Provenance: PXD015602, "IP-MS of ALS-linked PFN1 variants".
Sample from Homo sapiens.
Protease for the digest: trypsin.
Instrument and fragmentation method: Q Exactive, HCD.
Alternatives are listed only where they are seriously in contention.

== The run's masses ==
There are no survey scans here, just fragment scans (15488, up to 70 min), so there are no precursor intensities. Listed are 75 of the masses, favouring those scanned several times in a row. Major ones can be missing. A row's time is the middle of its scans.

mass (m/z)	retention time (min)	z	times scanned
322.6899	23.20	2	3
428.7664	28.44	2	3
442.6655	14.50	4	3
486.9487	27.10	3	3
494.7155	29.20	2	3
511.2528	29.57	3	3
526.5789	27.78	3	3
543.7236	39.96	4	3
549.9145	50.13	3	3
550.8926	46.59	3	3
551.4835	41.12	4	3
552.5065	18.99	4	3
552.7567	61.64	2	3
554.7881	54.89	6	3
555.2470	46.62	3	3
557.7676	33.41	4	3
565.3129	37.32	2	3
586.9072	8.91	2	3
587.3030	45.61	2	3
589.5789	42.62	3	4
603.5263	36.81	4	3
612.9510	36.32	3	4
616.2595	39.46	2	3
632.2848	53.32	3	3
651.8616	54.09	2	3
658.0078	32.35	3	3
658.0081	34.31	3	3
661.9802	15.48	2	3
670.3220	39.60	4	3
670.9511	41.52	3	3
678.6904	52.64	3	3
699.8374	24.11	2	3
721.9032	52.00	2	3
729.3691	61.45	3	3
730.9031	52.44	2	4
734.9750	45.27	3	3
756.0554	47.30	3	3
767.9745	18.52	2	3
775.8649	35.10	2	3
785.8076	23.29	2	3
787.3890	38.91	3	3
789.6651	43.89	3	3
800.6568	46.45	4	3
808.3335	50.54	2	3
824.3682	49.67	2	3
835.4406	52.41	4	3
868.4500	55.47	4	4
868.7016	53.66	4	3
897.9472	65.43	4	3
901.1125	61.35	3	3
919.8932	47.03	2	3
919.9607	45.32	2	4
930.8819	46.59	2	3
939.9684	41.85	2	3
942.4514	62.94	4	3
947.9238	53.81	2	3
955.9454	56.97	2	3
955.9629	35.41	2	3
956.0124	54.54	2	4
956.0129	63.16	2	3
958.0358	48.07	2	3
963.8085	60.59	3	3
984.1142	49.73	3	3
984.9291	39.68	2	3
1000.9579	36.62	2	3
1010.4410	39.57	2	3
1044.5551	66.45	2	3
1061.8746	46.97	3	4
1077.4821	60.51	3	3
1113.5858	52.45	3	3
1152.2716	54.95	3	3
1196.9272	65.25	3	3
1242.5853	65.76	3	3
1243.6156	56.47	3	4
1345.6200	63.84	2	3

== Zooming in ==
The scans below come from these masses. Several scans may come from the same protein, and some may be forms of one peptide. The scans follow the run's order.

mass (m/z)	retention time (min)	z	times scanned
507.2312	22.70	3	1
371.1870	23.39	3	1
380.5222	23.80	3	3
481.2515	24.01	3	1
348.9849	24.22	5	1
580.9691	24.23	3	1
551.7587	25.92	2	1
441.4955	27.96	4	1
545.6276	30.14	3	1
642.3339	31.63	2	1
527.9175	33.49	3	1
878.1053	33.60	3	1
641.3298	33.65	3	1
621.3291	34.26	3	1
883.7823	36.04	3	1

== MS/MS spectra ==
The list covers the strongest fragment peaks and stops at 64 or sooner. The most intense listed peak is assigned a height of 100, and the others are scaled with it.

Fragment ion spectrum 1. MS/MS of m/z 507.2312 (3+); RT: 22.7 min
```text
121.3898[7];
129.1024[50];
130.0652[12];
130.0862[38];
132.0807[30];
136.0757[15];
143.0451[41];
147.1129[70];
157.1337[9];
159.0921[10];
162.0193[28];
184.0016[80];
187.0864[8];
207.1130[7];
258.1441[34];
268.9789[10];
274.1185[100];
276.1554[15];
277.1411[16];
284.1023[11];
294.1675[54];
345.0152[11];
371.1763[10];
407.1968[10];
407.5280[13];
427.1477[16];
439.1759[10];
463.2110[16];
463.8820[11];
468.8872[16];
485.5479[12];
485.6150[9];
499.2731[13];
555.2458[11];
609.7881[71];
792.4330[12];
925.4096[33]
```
Best candidate: DWHRPC[Carbamidomethyl]LKC[Trioxidation]EK
Certainty: fairly high, 90%
Close rivals: none close
Protein: Cysteine-rich protein 1 (CRIP1, P50238)
Peak annotations: y(1) at 147.1129, y(2) at 276.1554, y(3) at 427.1477, y(4) at 555.2458, y(7) at 925.4096, y(7)++ at 463.2110, y(9)++ at 609.7881, y(10)+++ at 468.8872, b(3) at 439.1759, y(1)-H2O at 129.1024, y(1)-NH3 at 130.0862, y(2)-H2O at 258.1441, b(2)-H2O at 284.1023, a(2) at 274.1185, int(HR) at 294.1675, int(PC[Carbamidomethyl]L) at 371.1763, int(PC[Carbamidomethyl]LK) at 499.2731, imm(W) at 159.0921

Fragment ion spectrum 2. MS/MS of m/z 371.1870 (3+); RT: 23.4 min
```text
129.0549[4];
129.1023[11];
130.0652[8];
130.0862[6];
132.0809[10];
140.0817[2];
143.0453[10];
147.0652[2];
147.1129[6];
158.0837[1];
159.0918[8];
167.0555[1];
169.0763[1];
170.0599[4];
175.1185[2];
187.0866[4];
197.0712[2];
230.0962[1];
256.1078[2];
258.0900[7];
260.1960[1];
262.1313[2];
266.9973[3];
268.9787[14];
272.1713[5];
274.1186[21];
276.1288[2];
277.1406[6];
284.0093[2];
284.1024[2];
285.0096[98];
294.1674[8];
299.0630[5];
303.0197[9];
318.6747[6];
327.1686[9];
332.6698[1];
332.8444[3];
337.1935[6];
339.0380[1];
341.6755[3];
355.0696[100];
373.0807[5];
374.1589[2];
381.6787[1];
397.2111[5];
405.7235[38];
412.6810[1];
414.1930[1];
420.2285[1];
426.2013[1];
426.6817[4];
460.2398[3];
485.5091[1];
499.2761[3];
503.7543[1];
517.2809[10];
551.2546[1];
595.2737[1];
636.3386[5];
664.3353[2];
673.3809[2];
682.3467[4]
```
Relative to scan 1, this peptide measures about 408.13 Da lighter. Recurring here: scan 1's y(1). Shifted by that mass, divided by the ion's charge: scan 1's y(7) to 517.2809 (y(4) here), y(9)++ to 405.7235 (y(6)++ here), y(10)+++ to 332.8444 (y(7)+++ here).
Best candidate: DWHRPC[Carbamidomethyl]LK
Certainty: high, 99%
Close rivals: none close
Protein: Cysteine-rich protein 1 (CRIP1, P50238)
Peak annotations: y(1) at 147.1129, y(2) at 260.1960, y(3) at 420.2285, y(4) at 517.2809, y(5) at 673.3809, y(5)++ at 337.1935, y(6)++ at 405.7235, y(7)+++ at 332.8444, b(4) at 595.2737, b(6)++ at 426.6817, y(1)-H2O at 129.1023, y(1)-NH3 at 130.0862, y(6)-NH3++ at 397.2111, b(2)-H2O at 284.1024, a(2) at 274.1186, int(RPC[Carbamidomethyl]) at 414.1930, int(HRPC[Carbamidomethyl]) at 551.2546, imm(W) at 159.0918

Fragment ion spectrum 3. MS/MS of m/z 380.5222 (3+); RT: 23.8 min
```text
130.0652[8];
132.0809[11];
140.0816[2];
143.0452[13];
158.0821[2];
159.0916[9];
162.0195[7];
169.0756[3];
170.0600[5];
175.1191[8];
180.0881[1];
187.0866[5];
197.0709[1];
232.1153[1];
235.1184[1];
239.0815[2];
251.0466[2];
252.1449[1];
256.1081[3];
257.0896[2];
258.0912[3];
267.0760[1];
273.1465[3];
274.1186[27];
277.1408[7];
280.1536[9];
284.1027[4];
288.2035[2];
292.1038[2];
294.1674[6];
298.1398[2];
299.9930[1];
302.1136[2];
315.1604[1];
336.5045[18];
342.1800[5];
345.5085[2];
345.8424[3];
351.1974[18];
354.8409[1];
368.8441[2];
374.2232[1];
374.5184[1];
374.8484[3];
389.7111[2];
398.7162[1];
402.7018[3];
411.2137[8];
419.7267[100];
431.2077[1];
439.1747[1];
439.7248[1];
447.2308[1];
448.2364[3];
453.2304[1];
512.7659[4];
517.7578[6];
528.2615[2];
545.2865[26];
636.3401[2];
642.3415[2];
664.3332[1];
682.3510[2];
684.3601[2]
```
Best candidate: DWHRPC[Carbamidomethyl]LR
Certainty: high, 99%
Close rivals: none close
Protein: Cysteine-rich protein 2 (CRIP2, P52943)
Peak annotations: y(1) at 175.1191, y(2) at 288.2035, y(3) at 448.2364, y(4) at 545.2865, y(4)++ at 273.1465, y(5)++ at 351.1974, y(6)++ at 419.7267, y(6)+++ at 280.1536, y(7)++ at 512.7659, y(7)+++ at 342.1800, b(2) at 302.1136, b(3) at 439.1747, b(4)++ at 298.1398, y(3)-NH3 at 431.2077, y(4)-NH3 at 528.2615, y(5)-NH3 at 684.3601, y(6)-NH3++ at 411.2137, b(2)-H2O at 284.1027, a(2) at 274.1186, prec-H2O+++ at 374.5184, prec-NH3+++ at 374.8484, int(PC[Carbamidomethyl]) at 258.0912, int(HR) at 294.1674, imm(W) at 159.0916

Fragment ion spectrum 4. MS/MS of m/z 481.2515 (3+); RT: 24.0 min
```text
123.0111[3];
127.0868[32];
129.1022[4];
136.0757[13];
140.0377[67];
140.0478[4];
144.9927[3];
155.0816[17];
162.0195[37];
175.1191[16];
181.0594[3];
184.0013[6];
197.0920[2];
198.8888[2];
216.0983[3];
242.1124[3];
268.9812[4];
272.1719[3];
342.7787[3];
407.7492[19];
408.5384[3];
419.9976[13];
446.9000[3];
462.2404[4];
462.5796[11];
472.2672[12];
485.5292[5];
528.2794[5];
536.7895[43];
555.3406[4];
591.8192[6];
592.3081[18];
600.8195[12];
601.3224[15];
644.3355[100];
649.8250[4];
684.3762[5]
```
Best candidate: GPSQEELEIQRR
Certainty: high, 99%
Close rivals: none close
Protein: Protein enabled homolog (ENAH, Q8N8S7)
Peak annotations: y(1) at 175.1191, y(6)++ at 407.7492, y(7)++ at 472.2672, y(8)++ at 536.7895, y(9)++ at 600.8195, y(10)++ at 644.3355, y(11)+++ at 462.2404, b(2) at 155.0816, b(3) at 242.1124, y(4)-NH3 at 555.3406, y(5)-NH3 at 684.3762, y(8)-NH3++ at 528.2794, y(9)-H2O++ at 591.8192, y(9)-NH3++ at 592.3081, a(2) at 127.0868, int(SQ) at 216.0983, y(9)++ isotope at 601.3224

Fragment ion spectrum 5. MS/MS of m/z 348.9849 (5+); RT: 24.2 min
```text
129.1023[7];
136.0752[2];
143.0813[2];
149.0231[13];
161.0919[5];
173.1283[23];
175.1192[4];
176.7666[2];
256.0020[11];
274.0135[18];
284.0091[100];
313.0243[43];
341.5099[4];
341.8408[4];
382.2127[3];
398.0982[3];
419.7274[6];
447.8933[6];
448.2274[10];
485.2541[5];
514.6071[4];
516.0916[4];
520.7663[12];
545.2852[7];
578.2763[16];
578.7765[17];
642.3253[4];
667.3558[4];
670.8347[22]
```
Against scan 3, the neutral mass is about 601.34 Da heavier. Recurring here: that scan's y(1), y(4) and y(6)++.
Best candidate: VTSLGKDW[Oxidation]HRPC[Carbamidomethyl]LR
Certainty: medium, 75%
Close rivals: something unlisted (very low, 25%)
Protein: Cysteine-rich protein 2 (CRIP2, P52943), if the peptide is right
Peak annotations: y(1) at 175.1192, y(4) at 545.2852, y(6)++ at 419.7274, y(8)++ at 578.2763, y(9)++ at 642.3253, y(10)++ at 670.8347, y(11)+++ at 485.2541, b(9)++ at 520.7663, a(2) at 173.1283, y(8)++ isotope at 578.7765

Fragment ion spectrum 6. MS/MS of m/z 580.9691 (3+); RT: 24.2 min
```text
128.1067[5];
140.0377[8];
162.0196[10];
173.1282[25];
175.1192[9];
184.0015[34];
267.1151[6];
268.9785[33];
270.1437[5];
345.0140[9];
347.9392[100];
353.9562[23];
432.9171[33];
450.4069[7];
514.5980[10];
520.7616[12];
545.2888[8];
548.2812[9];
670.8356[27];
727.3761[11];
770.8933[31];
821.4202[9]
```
Best candidate: VTSLGKDW[Oxidation]HRPC[Carbamidomethyl]LR
Certainty: medium, 65%
Close rivals: VTSLGKDWH[Oxidation]RPC[Carbamidomethyl]LR (very low, 5%); something unlisted (very low, 30%)
Too few site-determining ions to place the modification firmly.
Protein: Cysteine-rich protein 2 (CRIP2, P52943), if the peptide is right
Peak annotations, assuming the first: y(1) at 175.1192, y(4) at 545.2888, y(10)++ at 670.8356, y(11)++ at 727.3761, y(12)++ at 770.8933, y(13)++ at 821.4202, b(9)++ at 520.7616, b(3)-H2O at 270.1437, a(2) at 173.1282

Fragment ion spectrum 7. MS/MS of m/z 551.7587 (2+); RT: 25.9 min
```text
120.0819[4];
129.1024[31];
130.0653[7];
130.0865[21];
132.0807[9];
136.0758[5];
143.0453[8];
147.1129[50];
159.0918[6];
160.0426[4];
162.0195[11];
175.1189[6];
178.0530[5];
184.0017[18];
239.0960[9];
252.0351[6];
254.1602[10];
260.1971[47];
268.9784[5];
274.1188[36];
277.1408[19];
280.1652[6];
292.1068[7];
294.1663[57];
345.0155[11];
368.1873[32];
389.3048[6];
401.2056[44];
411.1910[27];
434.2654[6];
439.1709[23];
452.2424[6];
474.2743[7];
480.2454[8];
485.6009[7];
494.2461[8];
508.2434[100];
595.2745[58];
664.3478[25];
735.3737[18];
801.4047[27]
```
Compared with scan 2, the neutral mass is about 9.04 Da lighter. Shared peaks include that scan's b(4), y(1) and y(2). Moved by the same mass, divided by the ion's charge: scan 2's y(3) to 411.1910, y(4) to 508.2434, y(5) to 664.3478, y(6)++ to 401.2056.
Best candidate: DWHRPC[Trioxidation]LK
Certainty: fairly high, 90%
Close rivals: none close
Protein: Cysteine-rich protein 1 (CRIP1, P50238)
Peak annotations: y(1) at 147.1129, y(2) at 260.1971, y(3) at 411.1910, y(4) at 508.2434, y(5) at 664.3478, y(6) at 801.4047, y(6)++ at 401.2056, y(7)++ at 494.2461, b(3) at 439.1709, b(4) at 595.2745, y(1)-H2O at 129.1024, y(1)-NH3 at 130.0865, a(2) at 274.1188, int(RP) at 254.1602, int(HR) at 294.1663, int(WHR) at 480.2454, imm(W) at 159.0918

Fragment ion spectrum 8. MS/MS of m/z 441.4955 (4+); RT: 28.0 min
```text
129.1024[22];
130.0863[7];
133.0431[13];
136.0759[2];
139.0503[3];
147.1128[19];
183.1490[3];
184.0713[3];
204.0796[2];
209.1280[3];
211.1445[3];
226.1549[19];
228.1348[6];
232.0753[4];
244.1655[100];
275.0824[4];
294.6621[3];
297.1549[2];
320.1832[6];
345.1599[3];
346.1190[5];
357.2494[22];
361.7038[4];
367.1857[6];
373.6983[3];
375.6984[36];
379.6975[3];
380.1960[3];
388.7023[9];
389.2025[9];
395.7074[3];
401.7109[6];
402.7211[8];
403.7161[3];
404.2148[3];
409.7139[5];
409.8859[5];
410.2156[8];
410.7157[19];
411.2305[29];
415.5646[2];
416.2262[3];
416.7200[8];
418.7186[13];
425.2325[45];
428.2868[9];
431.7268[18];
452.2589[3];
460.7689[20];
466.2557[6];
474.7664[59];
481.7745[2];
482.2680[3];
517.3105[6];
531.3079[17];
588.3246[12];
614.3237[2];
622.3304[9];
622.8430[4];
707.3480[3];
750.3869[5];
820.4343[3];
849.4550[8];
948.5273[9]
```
Best candidate: KIQDHQVVINC[Carbamidomethyl]AIPK
Certainty: high, 99%
Close rivals: none close
Protein: Protein enabled homolog (ENAH, Q8N8S7)
Peak annotations: y(1) at 147.1128, y(2) at 244.1655, y(3) at 357.2494, y(4) at 428.2868, y(5)++ at 294.6621, b(5) at 622.3304, b(6) at 750.3869, b(6)++ at 375.6984, b(7) at 849.4550, b(7)++ at 425.2325, b(8) at 948.5273, b(8)++ at 474.7664, b(9)++ at 531.3079, y(1)-H2O at 129.1024, y(1)-NH3 at 130.0863, y(2)-H2O at 226.1549, b(6)-NH3++ at 367.1857, b(7)-H2O++ at 416.2262, b(7)-NH3++ at 416.7200, b(8)-NH3++ at 466.2557, prec+++ at 588.3246, int(IP-CO) at 183.1490, int(C[Carbamidomethyl]A-CO) at 204.0796, int(IP) at 211.1445, int(QV) at 228.1348, int(C[Carbamidomethyl]A) at 232.0753, int(NC[Carbamidomethyl]) at 275.0824, int(C[Carbamidomethyl]AI) at 345.1599, int(NC[Carbamidomethyl]A) at 346.1190, imm(C(cam)) at 133.0431

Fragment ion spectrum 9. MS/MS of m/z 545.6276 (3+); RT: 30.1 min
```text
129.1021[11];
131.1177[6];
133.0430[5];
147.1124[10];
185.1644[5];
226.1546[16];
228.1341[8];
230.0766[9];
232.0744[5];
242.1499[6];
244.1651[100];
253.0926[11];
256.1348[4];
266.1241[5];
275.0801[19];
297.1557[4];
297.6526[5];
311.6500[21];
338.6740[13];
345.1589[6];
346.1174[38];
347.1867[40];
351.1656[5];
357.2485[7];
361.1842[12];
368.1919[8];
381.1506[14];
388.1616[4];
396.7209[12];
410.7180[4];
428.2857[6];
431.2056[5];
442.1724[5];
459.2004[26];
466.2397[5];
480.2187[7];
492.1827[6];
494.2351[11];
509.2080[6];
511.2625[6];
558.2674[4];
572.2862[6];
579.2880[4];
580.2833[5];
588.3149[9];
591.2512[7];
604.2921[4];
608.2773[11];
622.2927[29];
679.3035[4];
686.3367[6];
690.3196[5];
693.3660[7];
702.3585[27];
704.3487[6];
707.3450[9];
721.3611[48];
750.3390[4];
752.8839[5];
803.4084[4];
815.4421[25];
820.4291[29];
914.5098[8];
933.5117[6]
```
Against scan 8, the neutral mass is about 128.09 Da lighter. The peaks in common include scan 8's y(1), y(2), y(3) and y(4). Shifted by that mass, divided by the ion's charge: scan 8's b(5) to 494.2351 (b(4) here), b(6) to 622.2927 (b(5) here), b(6)++ to 311.6500 (b(5)++ here), b(7) to 721.3611 (b(6) here), b(7)++ to 361.1842 (b(6)++ here).
Best candidate: IQDHQVVINC[Carbamidomethyl]AIPK
Certainty: high, 99%
Close rivals: none close
Protein: Protein enabled homolog (ENAH, Q8N8S7)
Peak annotations: y(1) at 147.1124, y(2) at 244.1651, y(3) at 357.2485, y(4) at 428.2857, y(5) at 588.3149, y(6) at 702.3585, y(7) at 815.4421, y(8) at 914.5098, b(2) at 242.1499, b(4) at 494.2351, b(5) at 622.2927, b(5)++ at 311.6500, b(6) at 721.3611, b(6)++ at 361.1842, b(7) at 820.4291, b(7)++ at 410.7180, b(8) at 933.5117, b(10)++ at 604.2921, y(1)-H2O at 129.1021, y(2)-H2O at 226.1546, y(13)-NH3++ at 752.8839, b(7)-NH3 at 803.4084, a(4) at 466.2397, a(6) at 693.3660, int(QV) at 228.1341, int(C[Carbamidomethyl]A) at 232.0744, int(DH) at 253.0926, int(HQ) at 266.1241, int(NC[Carbamidomethyl]) at 275.0801, int(C[Carbamidomethyl]AI) at 345.1589, int(NC[Carbamidomethyl]A) at 346.1174, int(QDH) at 381.1506, int(INC[Carbamidomethyl]) at 388.1616, int(INC[Carbamidomethyl]A) at 459.2004, int(DHQV) at 480.2187, int(QDHQ) at 509.2080, imm(C(cam)) at 133.0430

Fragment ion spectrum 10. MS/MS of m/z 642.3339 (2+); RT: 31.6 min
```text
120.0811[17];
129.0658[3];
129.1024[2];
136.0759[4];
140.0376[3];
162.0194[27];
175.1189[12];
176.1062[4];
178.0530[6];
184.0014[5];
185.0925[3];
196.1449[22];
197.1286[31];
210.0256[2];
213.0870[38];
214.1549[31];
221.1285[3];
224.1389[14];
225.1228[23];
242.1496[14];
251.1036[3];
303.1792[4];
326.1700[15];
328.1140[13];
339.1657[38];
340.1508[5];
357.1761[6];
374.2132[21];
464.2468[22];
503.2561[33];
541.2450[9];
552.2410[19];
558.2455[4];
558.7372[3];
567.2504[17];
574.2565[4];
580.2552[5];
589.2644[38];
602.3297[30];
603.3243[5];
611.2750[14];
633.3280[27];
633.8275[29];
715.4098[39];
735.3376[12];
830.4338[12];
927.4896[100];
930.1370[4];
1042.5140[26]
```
Best candidate: QLDPDLVEAQR
Certainty: high, 99%
Close rivals: none close
Protein: Deubiquitinating protein VCPIP1 (VCPIP1, Q96JH7)
Peak annotations: y(1) at 175.1189, y(2) at 303.1792, y(3) at 374.2132, y(4) at 503.2561, y(5) at 602.3297, y(6) at 715.4098, y(7) at 830.4338, y(8) at 927.4896, y(8)++ at 464.2468, y(9) at 1042.5140, b(2) at 242.1496, b(3) at 357.1761, b(2)-H2O at 224.1389, b(2)-NH3 at 225.1228, b(3)-H2O at 339.1657, b(3)-NH3 at 340.1508, a(2) at 214.1549, prec-H2O++ at 633.3280, int(DP-CO) at 185.0925, int(DP) at 213.0870, int(LDP) at 326.1700, int(DPD) at 328.1140, prec-H2O++ isotope at 633.8275

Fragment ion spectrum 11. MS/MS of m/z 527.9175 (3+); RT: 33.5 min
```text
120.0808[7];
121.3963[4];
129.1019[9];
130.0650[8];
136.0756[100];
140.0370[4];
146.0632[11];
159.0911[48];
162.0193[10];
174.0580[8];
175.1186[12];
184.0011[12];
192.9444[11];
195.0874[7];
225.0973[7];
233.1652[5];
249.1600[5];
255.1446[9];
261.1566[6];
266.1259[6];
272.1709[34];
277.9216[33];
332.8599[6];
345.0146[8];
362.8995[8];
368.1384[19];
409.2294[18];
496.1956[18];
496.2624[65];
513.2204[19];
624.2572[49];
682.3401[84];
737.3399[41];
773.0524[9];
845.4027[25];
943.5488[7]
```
Best candidate: [Acetyl]-MGHQQLYWSHPR
Certainty: high, 99%
Close rivals: none close
Protein: Small ribosomal subunit protein uS14 (RPS29, P62273)
Peak annotations: y(1) at 175.1186, y(2) at 272.1709, y(3) at 409.2294, y(4) at 496.2624, y(5) at 682.3401, y(6) at 845.4027, b(1) at 174.0580, b(3) at 368.1384, b(4) at 496.1956, b(5) at 624.2572, b(6) at 737.3399, y(2)-NH3 at 255.1446, a(1) at 146.0632, int(GH) at 195.0874, int(SH) at 225.0973, int(HQ) at 266.1259, imm(Y) at 136.0756, imm(W) at 159.0911

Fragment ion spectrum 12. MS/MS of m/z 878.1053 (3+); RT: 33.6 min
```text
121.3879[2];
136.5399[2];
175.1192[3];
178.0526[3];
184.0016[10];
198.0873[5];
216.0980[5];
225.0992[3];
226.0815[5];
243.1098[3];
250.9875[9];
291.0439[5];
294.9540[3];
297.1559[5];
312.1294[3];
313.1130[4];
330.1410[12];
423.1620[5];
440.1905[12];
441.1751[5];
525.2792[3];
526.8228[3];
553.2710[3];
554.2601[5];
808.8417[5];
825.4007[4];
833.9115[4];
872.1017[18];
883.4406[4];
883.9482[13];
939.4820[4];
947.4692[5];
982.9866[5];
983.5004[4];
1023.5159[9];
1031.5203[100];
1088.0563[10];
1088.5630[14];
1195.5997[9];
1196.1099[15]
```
Best candidate: unidentified

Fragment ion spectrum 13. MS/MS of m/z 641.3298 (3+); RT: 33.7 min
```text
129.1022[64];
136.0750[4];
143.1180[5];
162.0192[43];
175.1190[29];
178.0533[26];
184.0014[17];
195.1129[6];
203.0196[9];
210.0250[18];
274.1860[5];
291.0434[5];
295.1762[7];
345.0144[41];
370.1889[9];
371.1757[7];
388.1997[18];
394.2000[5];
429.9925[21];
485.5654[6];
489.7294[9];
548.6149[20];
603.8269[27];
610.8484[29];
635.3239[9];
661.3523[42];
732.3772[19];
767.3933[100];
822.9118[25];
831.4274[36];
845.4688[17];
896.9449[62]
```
Best candidate: KTSAELHEQEKPPSSPR with an M+1 precursor
Certainty: low, 50%
Close rivals: FLSFRLERHSNIC[Carbamidomethyl]SR (very low, 15%); something unlisted (very low, 35%)
Another sequence also explains some of the peaks.
Protein: Isoform 3 of All-trans retinoic acid-induced differentiation factor (ATRAID, Q6UW56-3), if the peptide is right
Peak annotations, assuming the first: y(1) at 175.1190, y(16)++ at 896.9449, b(7) at 767.3933, prec-NH3+++ at 635.3239

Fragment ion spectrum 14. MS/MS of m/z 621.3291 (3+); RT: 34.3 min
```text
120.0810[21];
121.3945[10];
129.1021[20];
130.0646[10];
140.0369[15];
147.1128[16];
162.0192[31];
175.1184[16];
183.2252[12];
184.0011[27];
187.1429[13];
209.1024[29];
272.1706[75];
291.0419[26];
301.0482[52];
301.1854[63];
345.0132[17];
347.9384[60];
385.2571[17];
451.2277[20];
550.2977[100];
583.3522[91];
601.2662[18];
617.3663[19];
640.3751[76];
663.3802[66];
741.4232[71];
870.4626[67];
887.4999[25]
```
Best candidate: HALEVLNSQETGPTLPR
Certainty: high, 99%
Close rivals: none close
Protein: Protein enabled homolog (ENAH, Q8N8S7)
Peak annotations: y(1) at 175.1184, y(2) at 272.1706, y(3) at 385.2571, y(5) at 583.3522, y(6) at 640.3751, y(7) at 741.4232, y(8) at 870.4626, b(2) at 209.1024, b(4) at 451.2277, b(5) at 550.2977, b(6) at 663.3802

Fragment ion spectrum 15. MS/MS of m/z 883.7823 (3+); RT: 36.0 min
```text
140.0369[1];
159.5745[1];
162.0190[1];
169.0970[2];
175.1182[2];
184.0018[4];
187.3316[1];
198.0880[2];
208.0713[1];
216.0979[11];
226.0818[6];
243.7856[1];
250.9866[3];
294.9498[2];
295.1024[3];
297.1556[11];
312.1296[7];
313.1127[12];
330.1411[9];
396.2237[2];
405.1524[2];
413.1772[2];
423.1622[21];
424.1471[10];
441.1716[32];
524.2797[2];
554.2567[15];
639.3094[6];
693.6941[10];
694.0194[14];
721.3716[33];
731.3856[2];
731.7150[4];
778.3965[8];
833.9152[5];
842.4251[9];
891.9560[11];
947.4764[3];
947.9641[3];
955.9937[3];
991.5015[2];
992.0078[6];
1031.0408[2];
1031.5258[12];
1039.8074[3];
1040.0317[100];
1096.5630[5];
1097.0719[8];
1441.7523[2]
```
Best candidate: QNSQLPAQVQNGPSQEELEIQRR
Certainty: fairly high, 90%
Close rivals: none close
Protein: Protein enabled homolog (ENAH, Q8N8S7)
Peak annotations: y(1) at 175.1182, y(12) at 1441.7523, y(12)++ at 721.3716, y(13)++ at 778.3965, y(14)++ at 842.4251, y(15)++ at 891.9560, y(16)++ at 955.9937, y(17)++ at 991.5015, y(18)++ at 1040.0317, y(19)++ at 1096.5630, b(3) at 330.1411, y(14)-NH3++ at 833.9152, y(16)-NH3++ at 947.4764, y(18)-H2O++ at 1031.0408, y(18)-NH3++ at 1031.5258, b(2)-NH3 at 226.0818, b(3)-H2O at 312.1296, b(3)-NH3 at 313.1127, b(4)-NH3 at 441.1716, b(5)-NH3 at 554.2567, int(PA) at 169.0970, int(SQ-H2O) at 198.0880, int(SQ) at 216.0979, int(PAQ) at 297.1556, int(PAQV) at 396.2237, int(PAQVQ) at 524.2797, y(19)++ isotope at 1097.0719

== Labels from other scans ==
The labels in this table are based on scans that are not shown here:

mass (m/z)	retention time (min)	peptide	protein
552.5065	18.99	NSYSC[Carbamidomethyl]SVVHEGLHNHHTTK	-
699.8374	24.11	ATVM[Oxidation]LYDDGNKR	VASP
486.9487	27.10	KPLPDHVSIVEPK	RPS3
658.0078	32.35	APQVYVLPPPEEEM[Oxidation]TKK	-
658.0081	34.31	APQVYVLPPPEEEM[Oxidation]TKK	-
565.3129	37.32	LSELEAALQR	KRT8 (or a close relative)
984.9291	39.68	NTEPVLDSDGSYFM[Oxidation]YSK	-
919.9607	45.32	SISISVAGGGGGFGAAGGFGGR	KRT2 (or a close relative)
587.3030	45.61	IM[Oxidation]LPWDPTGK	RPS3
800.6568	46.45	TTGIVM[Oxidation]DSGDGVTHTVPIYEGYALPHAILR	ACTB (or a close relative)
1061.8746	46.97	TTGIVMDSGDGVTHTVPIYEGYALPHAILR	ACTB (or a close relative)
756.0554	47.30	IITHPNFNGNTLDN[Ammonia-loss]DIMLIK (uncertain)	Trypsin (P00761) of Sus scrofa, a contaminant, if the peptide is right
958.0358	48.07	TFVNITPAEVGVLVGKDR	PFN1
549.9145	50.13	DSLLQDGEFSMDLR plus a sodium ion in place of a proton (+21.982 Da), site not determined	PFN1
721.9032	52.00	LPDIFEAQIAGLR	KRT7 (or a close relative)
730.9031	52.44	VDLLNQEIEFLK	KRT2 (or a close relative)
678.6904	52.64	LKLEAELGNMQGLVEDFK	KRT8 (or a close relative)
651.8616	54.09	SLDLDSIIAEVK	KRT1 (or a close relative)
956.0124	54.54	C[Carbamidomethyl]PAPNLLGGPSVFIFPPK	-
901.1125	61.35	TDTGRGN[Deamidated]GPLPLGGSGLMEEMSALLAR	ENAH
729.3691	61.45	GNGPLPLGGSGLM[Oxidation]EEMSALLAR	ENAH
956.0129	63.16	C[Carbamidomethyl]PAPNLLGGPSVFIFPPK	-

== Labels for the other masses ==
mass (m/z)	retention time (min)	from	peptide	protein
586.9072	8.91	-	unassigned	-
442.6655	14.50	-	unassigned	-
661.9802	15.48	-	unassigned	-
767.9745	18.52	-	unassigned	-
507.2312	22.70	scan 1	DWHRPC[Carbamidomethyl]LKC[Trioxidation]EK	CRIP1
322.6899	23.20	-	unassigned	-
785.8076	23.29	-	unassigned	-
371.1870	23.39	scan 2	DWHRPC[Carbamidomethyl]LK	CRIP1
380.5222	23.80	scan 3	DWHRPC[Carbamidomethyl]LR	CRIP2
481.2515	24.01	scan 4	GPSQEELEIQRR	ENAH
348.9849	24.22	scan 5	VTSLGKDW[Oxidation]HRPC[Carbamidomethyl]LR (uncertain)	CRIP2, if the peptide is right
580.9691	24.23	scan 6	VTSLGKDW[Oxidation]HRPC[Carbamidomethyl]LR (uncertain)	CRIP2, if the peptide is right
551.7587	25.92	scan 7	DWHRPC[Trioxidation]LK	CRIP1
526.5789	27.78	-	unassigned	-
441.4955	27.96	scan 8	KIQDHQVVINC[Carbamidomethyl]AIPK	ENAH
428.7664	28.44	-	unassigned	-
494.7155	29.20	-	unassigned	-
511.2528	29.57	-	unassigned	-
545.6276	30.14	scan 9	IQDHQVVINC[Carbamidomethyl]AIPK	ENAH
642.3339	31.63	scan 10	QLDPDLVEAQR	VCPIP1
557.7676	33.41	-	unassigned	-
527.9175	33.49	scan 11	[Acetyl]-MGHQQLYWSHPR	RPS29
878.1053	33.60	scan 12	unassigned	-
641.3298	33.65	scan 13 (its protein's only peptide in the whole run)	KTSAELHEQEKPPSSPR with an M+1 precursor (only a guess)	ATRAID, if the peptide is right (rests on one peptide)
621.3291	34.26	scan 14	HALEVLNSQETGPTLPR	ENAH
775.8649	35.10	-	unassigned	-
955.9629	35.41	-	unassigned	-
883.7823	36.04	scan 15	QNSQLPAQVQNGPSQEELEIQRR	ENAH
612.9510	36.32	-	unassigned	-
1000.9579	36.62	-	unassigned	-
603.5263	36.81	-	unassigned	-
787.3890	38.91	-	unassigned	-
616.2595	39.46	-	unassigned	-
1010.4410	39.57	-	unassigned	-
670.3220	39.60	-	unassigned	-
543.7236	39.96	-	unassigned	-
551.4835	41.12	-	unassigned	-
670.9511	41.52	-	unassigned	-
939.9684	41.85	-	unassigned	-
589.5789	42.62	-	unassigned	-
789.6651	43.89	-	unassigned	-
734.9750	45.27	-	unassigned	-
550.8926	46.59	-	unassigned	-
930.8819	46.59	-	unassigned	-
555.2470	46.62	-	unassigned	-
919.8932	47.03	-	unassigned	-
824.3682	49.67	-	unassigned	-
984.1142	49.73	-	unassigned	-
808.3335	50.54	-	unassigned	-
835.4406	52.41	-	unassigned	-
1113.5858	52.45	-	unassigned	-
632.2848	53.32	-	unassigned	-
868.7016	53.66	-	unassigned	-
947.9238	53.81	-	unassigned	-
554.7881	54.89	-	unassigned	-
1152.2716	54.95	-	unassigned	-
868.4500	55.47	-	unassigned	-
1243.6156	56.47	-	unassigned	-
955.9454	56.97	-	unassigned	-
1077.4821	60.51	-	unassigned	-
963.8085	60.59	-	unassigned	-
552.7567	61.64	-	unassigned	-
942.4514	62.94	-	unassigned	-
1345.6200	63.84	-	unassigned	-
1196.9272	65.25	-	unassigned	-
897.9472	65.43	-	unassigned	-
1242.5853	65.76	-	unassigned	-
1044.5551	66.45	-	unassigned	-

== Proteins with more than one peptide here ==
- Scans 1, 2 and 7: 2 peptides of Cysteine-rich protein 1 (CRIP1, P50238). These scans cover residues 23-33 of its 77 residues.
- Scans 4, 8, 9, 14 and 15: 5 peptides of Protein enabled homolog (ENAH, Q8N8S7). These scans cover residues 52-66 and 106-145 of its 591 residues.